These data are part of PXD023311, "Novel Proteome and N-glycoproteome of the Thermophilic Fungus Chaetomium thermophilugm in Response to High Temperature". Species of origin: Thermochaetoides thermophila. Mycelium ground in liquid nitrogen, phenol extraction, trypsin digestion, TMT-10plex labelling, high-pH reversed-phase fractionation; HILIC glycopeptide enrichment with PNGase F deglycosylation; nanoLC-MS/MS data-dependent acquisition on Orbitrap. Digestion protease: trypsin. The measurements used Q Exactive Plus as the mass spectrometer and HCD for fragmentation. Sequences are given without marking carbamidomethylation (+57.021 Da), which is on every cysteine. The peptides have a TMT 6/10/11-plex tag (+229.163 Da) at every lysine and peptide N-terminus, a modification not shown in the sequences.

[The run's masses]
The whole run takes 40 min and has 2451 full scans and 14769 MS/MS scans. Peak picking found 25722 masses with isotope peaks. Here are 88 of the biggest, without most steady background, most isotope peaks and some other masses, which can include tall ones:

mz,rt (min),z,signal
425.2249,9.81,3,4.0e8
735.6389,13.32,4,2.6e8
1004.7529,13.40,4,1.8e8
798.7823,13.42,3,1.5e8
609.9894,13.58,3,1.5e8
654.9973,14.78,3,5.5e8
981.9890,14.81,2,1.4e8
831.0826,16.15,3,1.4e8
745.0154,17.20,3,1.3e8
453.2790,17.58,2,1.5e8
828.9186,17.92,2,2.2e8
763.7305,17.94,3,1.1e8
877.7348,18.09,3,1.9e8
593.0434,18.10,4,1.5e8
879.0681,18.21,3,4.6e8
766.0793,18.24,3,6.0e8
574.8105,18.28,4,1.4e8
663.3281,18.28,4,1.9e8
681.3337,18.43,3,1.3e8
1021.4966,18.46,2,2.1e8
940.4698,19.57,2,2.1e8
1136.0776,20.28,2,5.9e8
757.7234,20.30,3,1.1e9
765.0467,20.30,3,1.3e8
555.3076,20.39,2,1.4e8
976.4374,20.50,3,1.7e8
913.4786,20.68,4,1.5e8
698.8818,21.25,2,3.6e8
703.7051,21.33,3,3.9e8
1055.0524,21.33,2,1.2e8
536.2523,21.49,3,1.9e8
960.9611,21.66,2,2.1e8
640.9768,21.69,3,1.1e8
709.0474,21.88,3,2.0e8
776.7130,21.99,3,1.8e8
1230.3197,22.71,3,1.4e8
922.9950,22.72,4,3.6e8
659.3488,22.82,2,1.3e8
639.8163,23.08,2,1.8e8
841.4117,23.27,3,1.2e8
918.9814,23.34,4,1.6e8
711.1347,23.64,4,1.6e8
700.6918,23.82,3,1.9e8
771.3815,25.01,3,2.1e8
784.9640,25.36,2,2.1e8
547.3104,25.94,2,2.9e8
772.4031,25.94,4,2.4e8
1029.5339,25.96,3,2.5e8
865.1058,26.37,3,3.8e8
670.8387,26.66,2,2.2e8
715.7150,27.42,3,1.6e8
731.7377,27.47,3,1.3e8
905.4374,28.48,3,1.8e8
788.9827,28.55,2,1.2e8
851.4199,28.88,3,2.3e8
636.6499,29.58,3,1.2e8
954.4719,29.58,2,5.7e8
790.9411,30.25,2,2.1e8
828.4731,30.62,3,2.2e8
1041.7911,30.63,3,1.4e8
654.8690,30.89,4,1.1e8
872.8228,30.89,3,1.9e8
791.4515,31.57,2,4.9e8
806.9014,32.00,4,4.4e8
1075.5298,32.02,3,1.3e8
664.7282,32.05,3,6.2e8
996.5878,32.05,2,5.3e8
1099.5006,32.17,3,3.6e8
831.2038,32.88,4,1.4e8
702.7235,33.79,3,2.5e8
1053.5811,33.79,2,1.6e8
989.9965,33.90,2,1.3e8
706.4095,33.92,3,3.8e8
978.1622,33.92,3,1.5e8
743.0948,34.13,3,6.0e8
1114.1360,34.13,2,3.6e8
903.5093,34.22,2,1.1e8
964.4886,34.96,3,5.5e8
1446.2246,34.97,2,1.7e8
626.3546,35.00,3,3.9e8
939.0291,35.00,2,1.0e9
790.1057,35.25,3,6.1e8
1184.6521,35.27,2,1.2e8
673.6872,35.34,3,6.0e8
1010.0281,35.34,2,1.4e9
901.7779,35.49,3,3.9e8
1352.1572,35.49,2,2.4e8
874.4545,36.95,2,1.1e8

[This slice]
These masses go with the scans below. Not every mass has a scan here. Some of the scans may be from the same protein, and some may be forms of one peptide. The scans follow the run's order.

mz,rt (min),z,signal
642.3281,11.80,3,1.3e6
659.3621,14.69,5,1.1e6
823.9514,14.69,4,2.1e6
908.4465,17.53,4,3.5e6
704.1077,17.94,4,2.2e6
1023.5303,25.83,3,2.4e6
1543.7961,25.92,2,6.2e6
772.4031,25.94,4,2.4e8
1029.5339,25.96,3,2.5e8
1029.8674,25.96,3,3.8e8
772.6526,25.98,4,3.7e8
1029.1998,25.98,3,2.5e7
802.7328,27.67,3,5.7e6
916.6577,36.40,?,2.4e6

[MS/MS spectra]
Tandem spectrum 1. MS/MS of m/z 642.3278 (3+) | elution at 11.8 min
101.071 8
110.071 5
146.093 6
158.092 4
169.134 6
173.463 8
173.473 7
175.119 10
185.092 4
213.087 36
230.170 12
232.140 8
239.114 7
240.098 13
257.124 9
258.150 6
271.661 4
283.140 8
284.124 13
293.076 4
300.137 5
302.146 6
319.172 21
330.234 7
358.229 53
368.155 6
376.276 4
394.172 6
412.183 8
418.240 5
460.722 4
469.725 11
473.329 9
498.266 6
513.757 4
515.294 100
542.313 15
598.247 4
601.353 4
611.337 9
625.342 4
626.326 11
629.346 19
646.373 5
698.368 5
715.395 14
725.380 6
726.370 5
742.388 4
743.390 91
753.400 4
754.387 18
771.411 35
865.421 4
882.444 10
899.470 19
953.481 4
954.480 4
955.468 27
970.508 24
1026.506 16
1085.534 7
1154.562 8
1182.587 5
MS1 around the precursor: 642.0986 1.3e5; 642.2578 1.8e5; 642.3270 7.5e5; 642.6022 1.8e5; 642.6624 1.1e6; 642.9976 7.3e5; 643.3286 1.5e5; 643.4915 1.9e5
Candidates, best first: {"QPSSNPDAQQQPVSGR": "confident, 99%"}
Peak labels:
- 101.071: immonium Q
- 158.092: y1-17
- 175.119: y1
- 185.092: int. PS
- 213.087: int. PD
- 230.170: tag ion
- 232.140: y2
- 257.124: int. QQ
- 258.150: y5^2+
- 284.124: int. PDA
- 302.146: y3-17
- 319.172: y3
- 330.234: a1
- 358.229: b1
- 412.183: int. PDAQ
- 418.240: y4
- 498.266: y5-17
- 515.294: y5
- 542.313: b3
- 598.247: int. PSSNPD
- 601.353: a4
- 611.337: b4-18
- 625.342: y6-18
- 626.326: y6-17
- 629.346: b4
- 715.395: a5
- 725.380: b5-18
- 743.390: b5
- 753.400: y7-18
- 754.387: y7-17
- 771.411: y7
- 882.444: y8-17
- 899.470: y8
- 953.481: y9-17
- 954.480: y9-17 isotope
- 955.468: b7
- 970.508: y9
- 1026.506: b8
- 1085.534: y10
- 1154.562: b9
- 1182.587: y11

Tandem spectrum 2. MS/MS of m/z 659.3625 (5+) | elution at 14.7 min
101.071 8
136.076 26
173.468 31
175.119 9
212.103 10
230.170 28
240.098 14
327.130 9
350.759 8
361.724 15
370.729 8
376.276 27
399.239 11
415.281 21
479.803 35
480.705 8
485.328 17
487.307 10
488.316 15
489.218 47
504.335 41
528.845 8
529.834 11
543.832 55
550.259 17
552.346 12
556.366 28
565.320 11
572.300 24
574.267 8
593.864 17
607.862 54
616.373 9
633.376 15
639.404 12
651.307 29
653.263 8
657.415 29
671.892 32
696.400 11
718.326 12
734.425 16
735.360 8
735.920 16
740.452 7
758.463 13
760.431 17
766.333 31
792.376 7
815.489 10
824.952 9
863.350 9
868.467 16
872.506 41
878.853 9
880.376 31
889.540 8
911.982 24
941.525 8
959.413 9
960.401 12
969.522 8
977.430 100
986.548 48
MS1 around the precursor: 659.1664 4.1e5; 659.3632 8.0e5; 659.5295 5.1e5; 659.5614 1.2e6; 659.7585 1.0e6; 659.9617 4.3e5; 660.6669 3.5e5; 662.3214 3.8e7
Candidates, best first: {"KLEEQQQQSSEQKDGQTEQK": "confident, 99%"}
Peak labels:
- 101.071: immonium Q
- 230.170: tag ion
- 350.759: b2^2+
- 376.276: y1
- 415.281: b3^2+
- 479.803: b4^2+
- 487.307: y2-17
- 504.335: y2
- 543.832: b5^2+
- 607.862: b6^2+
- 633.376: y3
- 671.892: b7^2+
- 696.400: y8^2+
- 734.425: y4
- 735.920: b8^2+
- 760.431: y9^2+
- 824.952: y10^2+
- 868.467: y11^2+
- 911.982: y12^2+

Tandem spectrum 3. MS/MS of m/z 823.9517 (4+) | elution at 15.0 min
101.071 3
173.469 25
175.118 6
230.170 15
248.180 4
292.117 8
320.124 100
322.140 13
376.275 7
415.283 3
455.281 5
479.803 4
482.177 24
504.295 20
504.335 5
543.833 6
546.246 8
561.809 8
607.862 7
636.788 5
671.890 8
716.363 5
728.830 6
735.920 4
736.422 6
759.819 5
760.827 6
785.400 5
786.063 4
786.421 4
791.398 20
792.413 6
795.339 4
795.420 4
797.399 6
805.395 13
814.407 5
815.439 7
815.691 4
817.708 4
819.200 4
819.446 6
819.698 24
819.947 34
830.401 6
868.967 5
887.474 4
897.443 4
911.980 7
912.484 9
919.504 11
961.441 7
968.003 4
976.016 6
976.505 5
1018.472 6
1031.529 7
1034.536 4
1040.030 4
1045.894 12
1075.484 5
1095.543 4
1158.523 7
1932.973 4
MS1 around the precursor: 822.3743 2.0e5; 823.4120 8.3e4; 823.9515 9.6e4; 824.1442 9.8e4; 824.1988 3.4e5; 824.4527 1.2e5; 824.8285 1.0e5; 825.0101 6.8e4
Same neutral mass as scan 2, at another charge and at about the same time. The peaks in common include that scan's b4^2+, b5^2+, b6^2+, b7^2+, b8^2+, y1, y2 and y12^2+.
Candidates, best first: {"KLEEQQQQSSEQKDGQTEQK": "confident, 99%"}
Peak labels:
- 101.071: immonium Q
- 230.170: tag ion
- 376.275: y1
- 415.283: b3^2+
- 479.803: b4^2+
- 504.335: y2
- 543.833: b5^2+
- 607.862: b6^2+
- 671.890: b7^2+
- 735.920: b8^2+
- 736.422: b8^2+ isotope
- 819.446: parent-18^4+
- 819.698: parent-17^4+
- 819.947: parent-17^4+ isotope
- 887.474: b11^2+
- 911.980: y12^2+
- 912.484: y12^2+ isotope
- 919.504: y6
- 976.016: y13^2+
- 1031.529: y14-17^2+
- 1034.536: y7
- 1040.030: y14^2+

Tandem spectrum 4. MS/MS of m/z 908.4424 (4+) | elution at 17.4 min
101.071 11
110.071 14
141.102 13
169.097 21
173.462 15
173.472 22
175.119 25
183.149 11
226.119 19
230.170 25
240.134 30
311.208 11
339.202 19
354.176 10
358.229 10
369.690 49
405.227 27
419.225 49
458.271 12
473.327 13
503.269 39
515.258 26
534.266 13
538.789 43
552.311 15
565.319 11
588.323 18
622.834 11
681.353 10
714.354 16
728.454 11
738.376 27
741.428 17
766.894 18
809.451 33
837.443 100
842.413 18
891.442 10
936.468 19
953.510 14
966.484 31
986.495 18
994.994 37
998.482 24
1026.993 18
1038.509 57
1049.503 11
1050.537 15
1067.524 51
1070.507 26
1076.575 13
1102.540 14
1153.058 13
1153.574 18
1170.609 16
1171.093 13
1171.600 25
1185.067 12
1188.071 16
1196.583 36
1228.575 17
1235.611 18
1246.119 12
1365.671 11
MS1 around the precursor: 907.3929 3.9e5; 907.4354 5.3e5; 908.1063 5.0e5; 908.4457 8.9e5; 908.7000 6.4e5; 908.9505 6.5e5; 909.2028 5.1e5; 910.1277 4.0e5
Candidates, best first: {"QGHEGVPAAVSTQSGPGSGAGRPSPDEM(ox)PSVPVSR": "fairly confident, 90%"}
Peak labels:
- 101.071: immonium Q
- 110.071: immonium H
- 175.119: y1
- 230.170: tag ion
- 240.134: int. PAA
- 339.202: int. VPAA
- 358.229: b1
- 369.690: b5^2+
- 419.225: b6^2+
- 458.271: y4
- 503.269: b8^2+
- 538.789: b9^2+
- 552.311: b3
- 588.323: b10^2+
- 622.834: b11-18^2+
- 681.353: b4
- 738.376: b5
- 741.428: y7
- 809.451: a6
- 837.443: b6
- 953.510: y9-64
- 966.484: y20-64^2+
- 994.994: y21-64^2+
- 998.482: y20^2+
- 1026.993: y21^2+
- 1038.509: y22-64^2+
- 1070.507: y22^2+
- 1076.575: b9
- 1153.058: y24-64^2+
- 1185.067: y24^2+
- 1196.583: y25-64^2+
- 1228.575: y25^2+

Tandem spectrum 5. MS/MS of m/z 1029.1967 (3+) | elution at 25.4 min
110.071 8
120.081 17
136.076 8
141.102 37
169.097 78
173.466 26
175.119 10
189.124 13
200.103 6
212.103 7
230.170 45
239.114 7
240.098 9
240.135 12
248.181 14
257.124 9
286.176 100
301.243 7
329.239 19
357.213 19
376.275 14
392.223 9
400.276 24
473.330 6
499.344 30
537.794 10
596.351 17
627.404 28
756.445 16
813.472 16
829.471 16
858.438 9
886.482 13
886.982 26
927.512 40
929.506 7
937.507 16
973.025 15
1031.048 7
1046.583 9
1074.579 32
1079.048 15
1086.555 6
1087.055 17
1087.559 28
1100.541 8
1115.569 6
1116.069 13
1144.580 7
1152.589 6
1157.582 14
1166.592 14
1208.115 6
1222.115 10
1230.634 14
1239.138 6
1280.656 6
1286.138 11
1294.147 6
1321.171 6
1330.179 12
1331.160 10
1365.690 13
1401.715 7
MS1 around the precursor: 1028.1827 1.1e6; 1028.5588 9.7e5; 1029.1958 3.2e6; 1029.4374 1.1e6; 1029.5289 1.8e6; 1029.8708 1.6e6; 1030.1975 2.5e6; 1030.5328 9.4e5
Candidates, best first: {"VAVQEGNFPEKDTANNGTQQAAAPAV": "fairly confident, 90%"}
Peak labels:
- 120.081: immonium F
- 141.102: int. AP-28
- 169.097: int. AP
- 189.124: y2
- 200.103: int. QA
- 230.170: tag ion
- 240.135: int. AAP
- 257.124: int. QQ
- 286.176: y3
- 301.243: a1
- 329.239: b1
- 357.213: y4
- 400.276: b2
- 499.344: b3
- 627.404: b4
- 756.445: b5
- 813.472: b6
- 829.471: b11^2+
- 886.982: b12^2+
- 927.512: b7
- 937.507: b13^2+
- 973.025: b14^2+
- 1046.583: a8
- 1074.579: b8
- 1115.569: b17^2+
- 1116.069: b17^2+ isotope
- 1157.582: b18-17^2+
- 1321.171: b21-17^2+

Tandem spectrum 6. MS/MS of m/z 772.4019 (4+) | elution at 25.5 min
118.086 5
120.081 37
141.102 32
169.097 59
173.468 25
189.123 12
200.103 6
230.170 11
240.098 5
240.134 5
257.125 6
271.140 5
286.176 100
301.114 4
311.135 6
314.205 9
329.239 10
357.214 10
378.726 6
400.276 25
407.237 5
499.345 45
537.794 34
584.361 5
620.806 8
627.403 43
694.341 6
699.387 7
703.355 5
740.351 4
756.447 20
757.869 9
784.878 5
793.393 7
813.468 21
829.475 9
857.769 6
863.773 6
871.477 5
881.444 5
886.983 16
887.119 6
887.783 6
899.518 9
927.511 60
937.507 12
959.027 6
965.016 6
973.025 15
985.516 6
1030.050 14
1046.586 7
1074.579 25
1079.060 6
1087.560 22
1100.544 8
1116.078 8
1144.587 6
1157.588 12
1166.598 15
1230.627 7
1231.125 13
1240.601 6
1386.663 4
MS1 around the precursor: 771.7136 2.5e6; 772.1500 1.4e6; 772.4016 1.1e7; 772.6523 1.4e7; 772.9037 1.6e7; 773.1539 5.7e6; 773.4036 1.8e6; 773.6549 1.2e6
Compared with scan 5, the neutral mass is about 1.01 Da heavier. Recurring here: that scan's b8, b11^2+, b12^2+, b13^2+, b14^2+, y2, y3 and y4. Moved by the same mass, divided by the ion's charge: that scan's b17^2+ to 1116.078.
Candidates, best first: {"VAVQEGNFPEKDTANN(deam)GTQQAAAPAV": "fairly confident, 95%"}
Peak labels:
- 118.086: y1
- 120.081: immonium F
- 141.102: int. AP-28
- 169.097: int. AP
- 189.123: y2
- 200.103: int. QA
- 230.170: tag ion
- 240.134: int. AAP
- 257.125: int. QQ
- 271.140: int. QAA
- 286.176: y3
- 301.114: int. EGN
- 329.239: b1
- 357.214: y4
- 400.276: b2
- 499.345: b3
- 584.361: int. PEK
- 627.403: b4
- 699.387: int. PEKD
- 756.447: b5
- 813.468: b6
- 829.475: b11^2+
- 871.477: int. PEKDTA
- 886.983: b12^2+
- 899.518: a7
- 927.511: b7
- 937.507: b13^2+
- 973.025: b14^2+
- 1030.050: b15^2+
- 1046.586: a8
- 1074.579: b8
- 1087.560: b16^2+
- 1116.078: b17^2+
- 1157.588: b18-18^2+
- 1166.598: b18^2+
- 1230.627: b19^2+
- 1231.125: b19^2+ isotope

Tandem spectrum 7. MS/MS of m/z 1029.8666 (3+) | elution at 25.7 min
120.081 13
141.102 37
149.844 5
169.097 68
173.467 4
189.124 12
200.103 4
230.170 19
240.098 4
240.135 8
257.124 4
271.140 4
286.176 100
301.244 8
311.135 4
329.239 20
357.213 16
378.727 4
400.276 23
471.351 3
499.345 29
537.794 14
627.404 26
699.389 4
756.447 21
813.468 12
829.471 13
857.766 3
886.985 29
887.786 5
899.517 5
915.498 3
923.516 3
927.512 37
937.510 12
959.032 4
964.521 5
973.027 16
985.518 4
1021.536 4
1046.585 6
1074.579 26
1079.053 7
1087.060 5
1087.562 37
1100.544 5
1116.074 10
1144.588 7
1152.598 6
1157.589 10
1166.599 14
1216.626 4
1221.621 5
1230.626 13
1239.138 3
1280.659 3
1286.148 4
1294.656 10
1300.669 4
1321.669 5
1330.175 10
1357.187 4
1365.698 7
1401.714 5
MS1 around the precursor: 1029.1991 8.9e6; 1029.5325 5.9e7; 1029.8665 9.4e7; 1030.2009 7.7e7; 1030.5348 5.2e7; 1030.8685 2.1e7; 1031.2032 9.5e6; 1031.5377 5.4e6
Candidates, best first: {"VAVQEGNFPEKDTAN(deam)NGTQQAAAPAV selected as M+1": "fairly confident, 90%"}
Peak labels:
- 120.081: immonium F
- 141.102: int. AP-28
- 169.097: int. AP
- 189.124: y2
- 200.103: int. QA
- 230.170: tag ion
- 240.135: int. AAP
- 257.124: int. QQ
- 271.140: int. QAA
- 286.176: y3
- 301.244: a1
- 329.239: b1
- 357.213: y4
- 400.276: b2
- 471.351: a3
- 499.345: b3
- 627.404: b4
- 699.389: int. PEKD
- 756.447: b5
- 813.468: b6
- 829.471: b11^2+
- 886.985: b12^2+
- 899.517: a7
- 927.512: b7
- 937.510: b13^2+
- 964.521: b14-17^2+
- 973.027: b14^2+
- 1021.536: b15-18^2+
- 1046.585: a8
- 1074.579: b8
- 1079.053: b16-17^2+
- 1087.562: b16^2+
- 1116.074: b17^2+
- 1157.589: b18-18^2+
- 1166.599: b18^2+
- 1221.621: b19-18^2+
- 1230.626: b19^2+
- 1286.148: b20-17^2+
- 1294.656: b20^2+
- 1300.669: b10
- 1321.669: b21-17^2+
- 1330.175: b21^2+
- 1357.187: b22-17^2+
- 1365.698: b22^2+

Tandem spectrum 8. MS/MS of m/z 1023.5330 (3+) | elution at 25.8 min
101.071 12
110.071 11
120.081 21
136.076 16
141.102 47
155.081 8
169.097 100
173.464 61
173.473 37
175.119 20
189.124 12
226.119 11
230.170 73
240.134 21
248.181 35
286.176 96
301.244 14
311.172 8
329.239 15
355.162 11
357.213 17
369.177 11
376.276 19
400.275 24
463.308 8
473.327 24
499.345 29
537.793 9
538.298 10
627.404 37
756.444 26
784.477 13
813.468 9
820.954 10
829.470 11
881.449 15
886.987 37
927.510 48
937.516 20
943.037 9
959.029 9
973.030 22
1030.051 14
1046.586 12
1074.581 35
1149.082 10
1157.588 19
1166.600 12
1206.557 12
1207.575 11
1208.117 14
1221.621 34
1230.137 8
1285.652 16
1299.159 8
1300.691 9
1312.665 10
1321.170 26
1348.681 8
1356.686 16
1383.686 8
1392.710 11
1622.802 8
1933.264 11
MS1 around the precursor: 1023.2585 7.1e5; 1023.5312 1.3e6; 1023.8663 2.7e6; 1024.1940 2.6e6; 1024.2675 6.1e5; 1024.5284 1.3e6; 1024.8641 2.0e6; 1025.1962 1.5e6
Against scan 5, this peptide measures about 16.99 Da lighter. The peaks in common include scan 5's b8, b11^2+, b12^2+, b13^2+, b14^2+, y2, y3 and y4.
Candidates, best first: {"VAVQEGNFPEKDTANN(-nh3)GTQQAAAPAV": "tentative, 60%", "VAVQEGNFPEKDTAN(-nh3)NGTQQAAAPAV": "doubtful, 5%", "none of these": "doubtful, 35%"}
Peak labels (first sequence):
- 101.071: immonium Q
- 120.081: immonium F
- 141.102: int. AP-28
- 169.097: int. AP
- 189.124: y2
- 230.170: tag ion
- 240.134: int. AAP
- 286.176: y3
- 301.244: a1
- 311.172: int. AAAP
- 329.239: b1
- 357.213: y4
- 400.275: b2
- 499.345: b3
- 627.404: b4
- 756.444: b5
- 813.468: b6
- 820.954: b11-17^2+
- 829.470: b11^2+
- 886.987: b12^2+
- 927.510: b7
- 937.516: b13^2+
- 973.030: b14^2+
- 1030.051: b15^2+
- 1046.586: a8
- 1074.581: b8
- 1149.082: b18-17^2+
- 1157.588: b18^2+
- 1221.621: b19^2+
- 1285.652: b20^2+
- 1300.691: b10
- 1312.665: b21-17^2+
- 1321.170: b21^2+
- 1356.686: b22^2+
- 1383.686: b23-17^2+

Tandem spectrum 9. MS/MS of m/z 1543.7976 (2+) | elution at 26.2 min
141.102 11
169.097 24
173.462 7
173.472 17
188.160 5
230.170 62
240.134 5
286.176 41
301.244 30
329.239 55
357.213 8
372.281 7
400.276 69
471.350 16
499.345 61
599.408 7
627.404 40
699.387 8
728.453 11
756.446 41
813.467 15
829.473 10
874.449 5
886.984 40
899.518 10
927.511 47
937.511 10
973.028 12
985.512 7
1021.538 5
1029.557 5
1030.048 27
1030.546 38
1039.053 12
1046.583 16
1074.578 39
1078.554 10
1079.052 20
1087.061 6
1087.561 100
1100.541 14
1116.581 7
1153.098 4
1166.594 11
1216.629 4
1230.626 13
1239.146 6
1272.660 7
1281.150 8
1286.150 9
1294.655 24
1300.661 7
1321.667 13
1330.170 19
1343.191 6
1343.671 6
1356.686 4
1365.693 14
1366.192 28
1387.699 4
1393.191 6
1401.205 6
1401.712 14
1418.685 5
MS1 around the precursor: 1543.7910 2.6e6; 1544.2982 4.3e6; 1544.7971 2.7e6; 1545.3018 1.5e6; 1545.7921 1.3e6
The same neutral mass as scan 6, in a different charge state. Recurring here: scan 6's b13^2+, b14^2+, b15^2+, b16^2+, b18^2+, b19^2+, y3 and y4.
Candidates, best first: {"VAVQEGNFPEKDTANN(deam)GTQQAAAPAV": "fairly confident, 95%"}
Peak labels:
- 141.102: int. AP-28
- 169.097: int. AP
- 230.170: tag ion
- 240.134: int. AAP
- 286.176: y3
- 301.244: a1
- 329.239: b1
- 357.213: y4
- 372.281: a2
- 400.276: b2
- 471.350: a3
- 499.345: b3
- 599.408: a4
- 627.404: b4
- 699.387: int. PEKD
- 728.453: a5
- 756.446: b5
- 813.467: b6
- 899.518: a7
- 927.511: b7
- 937.511: b13^2+
- 973.028: b14^2+
- 1021.538: b15-17^2+
- 1030.048: b15^2+
- 1030.546: b15^2+ isotope
- 1046.583: a8
- 1074.578: b8
- 1078.554: b16-18^2+
- 1079.052: b16-17^2+
- 1087.561: b16^2+
- 1166.594: b18^2+
- 1230.626: b19^2+
- 1286.150: b20-17^2+
- 1294.655: b20^2+
- 1321.667: b21-17^2+
- 1330.170: b21^2+
- 1356.686: b22-18^2+
- 1365.693: b22^2+
- 1366.192: b22^2+ isotope
- 1401.205: b23^2+
- 1401.712: b23^2+ isotope

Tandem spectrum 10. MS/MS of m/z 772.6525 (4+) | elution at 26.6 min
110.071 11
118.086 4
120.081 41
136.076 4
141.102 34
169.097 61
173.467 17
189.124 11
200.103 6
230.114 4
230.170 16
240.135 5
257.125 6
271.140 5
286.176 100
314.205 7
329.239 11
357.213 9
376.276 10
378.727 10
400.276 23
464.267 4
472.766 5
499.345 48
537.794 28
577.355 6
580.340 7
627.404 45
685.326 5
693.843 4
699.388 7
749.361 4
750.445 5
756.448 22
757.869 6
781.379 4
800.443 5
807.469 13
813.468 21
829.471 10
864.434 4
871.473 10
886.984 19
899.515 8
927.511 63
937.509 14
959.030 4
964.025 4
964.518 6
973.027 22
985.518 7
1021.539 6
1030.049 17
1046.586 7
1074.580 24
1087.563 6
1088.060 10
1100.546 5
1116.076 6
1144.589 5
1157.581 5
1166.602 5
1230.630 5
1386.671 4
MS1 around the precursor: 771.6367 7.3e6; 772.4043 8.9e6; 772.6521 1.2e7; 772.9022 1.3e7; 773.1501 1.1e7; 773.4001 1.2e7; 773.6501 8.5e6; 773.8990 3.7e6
Candidates, best first: {"VAVQEGNFPEKDTANN(deam)GTQQAAAPAV selected as M+1": "fairly confident, 90%"}
Peak labels:
- 118.086: y1
- 120.081: immonium F
- 141.102: int. AP-28
- 169.097: int. AP
- 189.124: y2
- 200.103: int. QA
- 230.114: int. TQ
- 230.170: tag ion
- 240.135: int. AAP
- 257.125: int. QQ
- 271.140: int. QAA
- 286.176: y3
- 329.239: b1
- 357.213: y4
- 400.276: b2
- 499.345: b3
- 627.404: b4
- 699.388: int. PEKD
- 756.448: b5
- 813.468: b6
- 829.471: b11^2+
- 871.473: int. PEKDTA
- 886.984: b12^2+
- 899.515: a7
- 927.511: b7
- 937.509: b13^2+
- 964.025: b14-18^2+
- 964.518: b14-17^2+
- 973.027: b14^2+
- 1021.539: b15-17^2+
- 1030.049: b15^2+
- 1046.586: a8
- 1074.580: b8
- 1087.563: b16^2+
- 1088.060: b16^2+ isotope
- 1116.076: b17^2+
- 1157.581: b18-18^2+
- 1166.602: b18^2+
- 1230.630: b19^2+

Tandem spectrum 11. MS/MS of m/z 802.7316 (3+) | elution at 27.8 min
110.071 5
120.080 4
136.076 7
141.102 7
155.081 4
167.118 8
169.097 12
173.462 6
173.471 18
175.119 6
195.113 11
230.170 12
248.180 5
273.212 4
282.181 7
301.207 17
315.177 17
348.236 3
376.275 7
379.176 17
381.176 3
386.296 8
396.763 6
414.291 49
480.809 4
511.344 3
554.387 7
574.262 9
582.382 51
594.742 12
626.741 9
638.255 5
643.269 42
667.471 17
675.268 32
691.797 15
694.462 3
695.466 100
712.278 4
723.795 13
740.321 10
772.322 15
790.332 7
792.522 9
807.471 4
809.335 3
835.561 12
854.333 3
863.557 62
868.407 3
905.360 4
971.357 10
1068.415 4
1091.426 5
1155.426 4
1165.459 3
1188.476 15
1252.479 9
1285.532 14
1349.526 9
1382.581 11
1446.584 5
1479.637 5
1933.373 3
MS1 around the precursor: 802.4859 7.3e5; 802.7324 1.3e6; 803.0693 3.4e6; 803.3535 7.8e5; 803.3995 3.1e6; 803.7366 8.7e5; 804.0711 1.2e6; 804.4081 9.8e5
Candidates, best first: {"ALPALPAPPPPGEDTDSGN(deam)GM(ox)R": "confident, 98%"}
Peak labels:
- 141.102: int. PA-28
- 155.081: int. PG
- 167.118: int. PP-28
- 169.097: int. PA
- 175.119: y1
- 195.113: int. PP
- 230.170: tag ion
- 273.212: a1
- 282.181: int. LPA
- 301.207: b1
- 315.177: y3-64
- 379.176: y3
- 381.176: int. PPGE
- 386.296: a2
- 414.291: b2
- 511.344: b3
- 554.387: a4
- 574.262: y6-64
- 582.382: b4
- 594.742: y12-64^2+
- 626.741: y12^2+
- 638.255: y6
- 643.269: y13-64^2+
- 667.471: a5
- 675.268: y13^2+
- 691.797: y14-64^2+
- 695.466: b5
- 723.795: y14^2+
- 740.321: y15-64^2+
- 772.322: y15^2+
- 790.332: y8-64
- 792.522: b6
- 835.561: a7
- 854.333: y8
- 863.557: b7
- 905.360: y9-64
- 1091.426: y11-64
- 1155.426: y11
- 1188.476: y12-64
- 1252.479: y12
- 1285.532: y13-64
- 1349.526: y13
- 1382.581: y14-64
- 1446.584: y14
- 1479.637: y15-64

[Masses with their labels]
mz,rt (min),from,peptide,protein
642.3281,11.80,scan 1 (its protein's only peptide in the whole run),QPSSNPDAQQQPVSGR,Uncharacterized protein (G0SGC5) (rests on one peptide)
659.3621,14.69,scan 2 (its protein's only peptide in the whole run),KLEEQQQQSSEQKDGQTEQK,Putative chromatin structure remodeling complex protein (G0S882) (rests on one peptide)
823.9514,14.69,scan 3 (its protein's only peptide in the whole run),KLEEQQQQSSEQKDGQTEQK,Putative chromatin structure remodeling complex protein (G0S882) (rests on one peptide)
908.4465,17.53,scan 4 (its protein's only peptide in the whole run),QGHEGVPAAVSTQSGPGSGAGRPSPDEM(ox)PSVPVSR,Putative ER to golgi transport protein (G0S2F3) (rests on one peptide)
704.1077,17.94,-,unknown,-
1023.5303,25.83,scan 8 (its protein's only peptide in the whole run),VAVQEGNFPEKDTANN(-nh3)GTQQAAAPAV (uncertain),"Uncharacterized protein (G0S1G8), if the peptide is right (rests on one peptide)"
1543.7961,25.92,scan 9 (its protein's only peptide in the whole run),VAVQEGNFPEKDTANN(deam)GTQQAAAPAV,Uncharacterized protein (G0S1G8) (rests on one peptide)
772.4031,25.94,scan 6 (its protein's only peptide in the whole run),VAVQEGNFPEKDTANN(deam)GTQQAAAPAV,Uncharacterized protein (G0S1G8) (rests on one peptide)
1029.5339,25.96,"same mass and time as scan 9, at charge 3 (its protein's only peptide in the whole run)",VAVQEGNFPEKDTANN(deam)GTQQAAAPAV,Uncharacterized protein (G0S1G8) (rests on one peptide)
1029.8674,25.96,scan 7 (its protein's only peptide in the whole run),VAVQEGNFPEKDTAN(deam)NGTQQAAAPAV selected as M+1,Uncharacterized protein (G0S1G8) (rests on one peptide)
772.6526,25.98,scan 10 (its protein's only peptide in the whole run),VAVQEGNFPEKDTANN(deam)GTQQAAAPAV selected as M+1,Uncharacterized protein (G0S1G8) (rests on one peptide)
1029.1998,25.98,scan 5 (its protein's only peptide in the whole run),VAVQEGNFPEKDTANNGTQQAAAPAV,Uncharacterized protein (G0S1G8) (rests on one peptide)
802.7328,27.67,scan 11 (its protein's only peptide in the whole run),ALPALPAPPPPGEDTDSGN(deam)GM(ox)R,Uncharacterized protein (G0RYK5) (rests on one peptide)
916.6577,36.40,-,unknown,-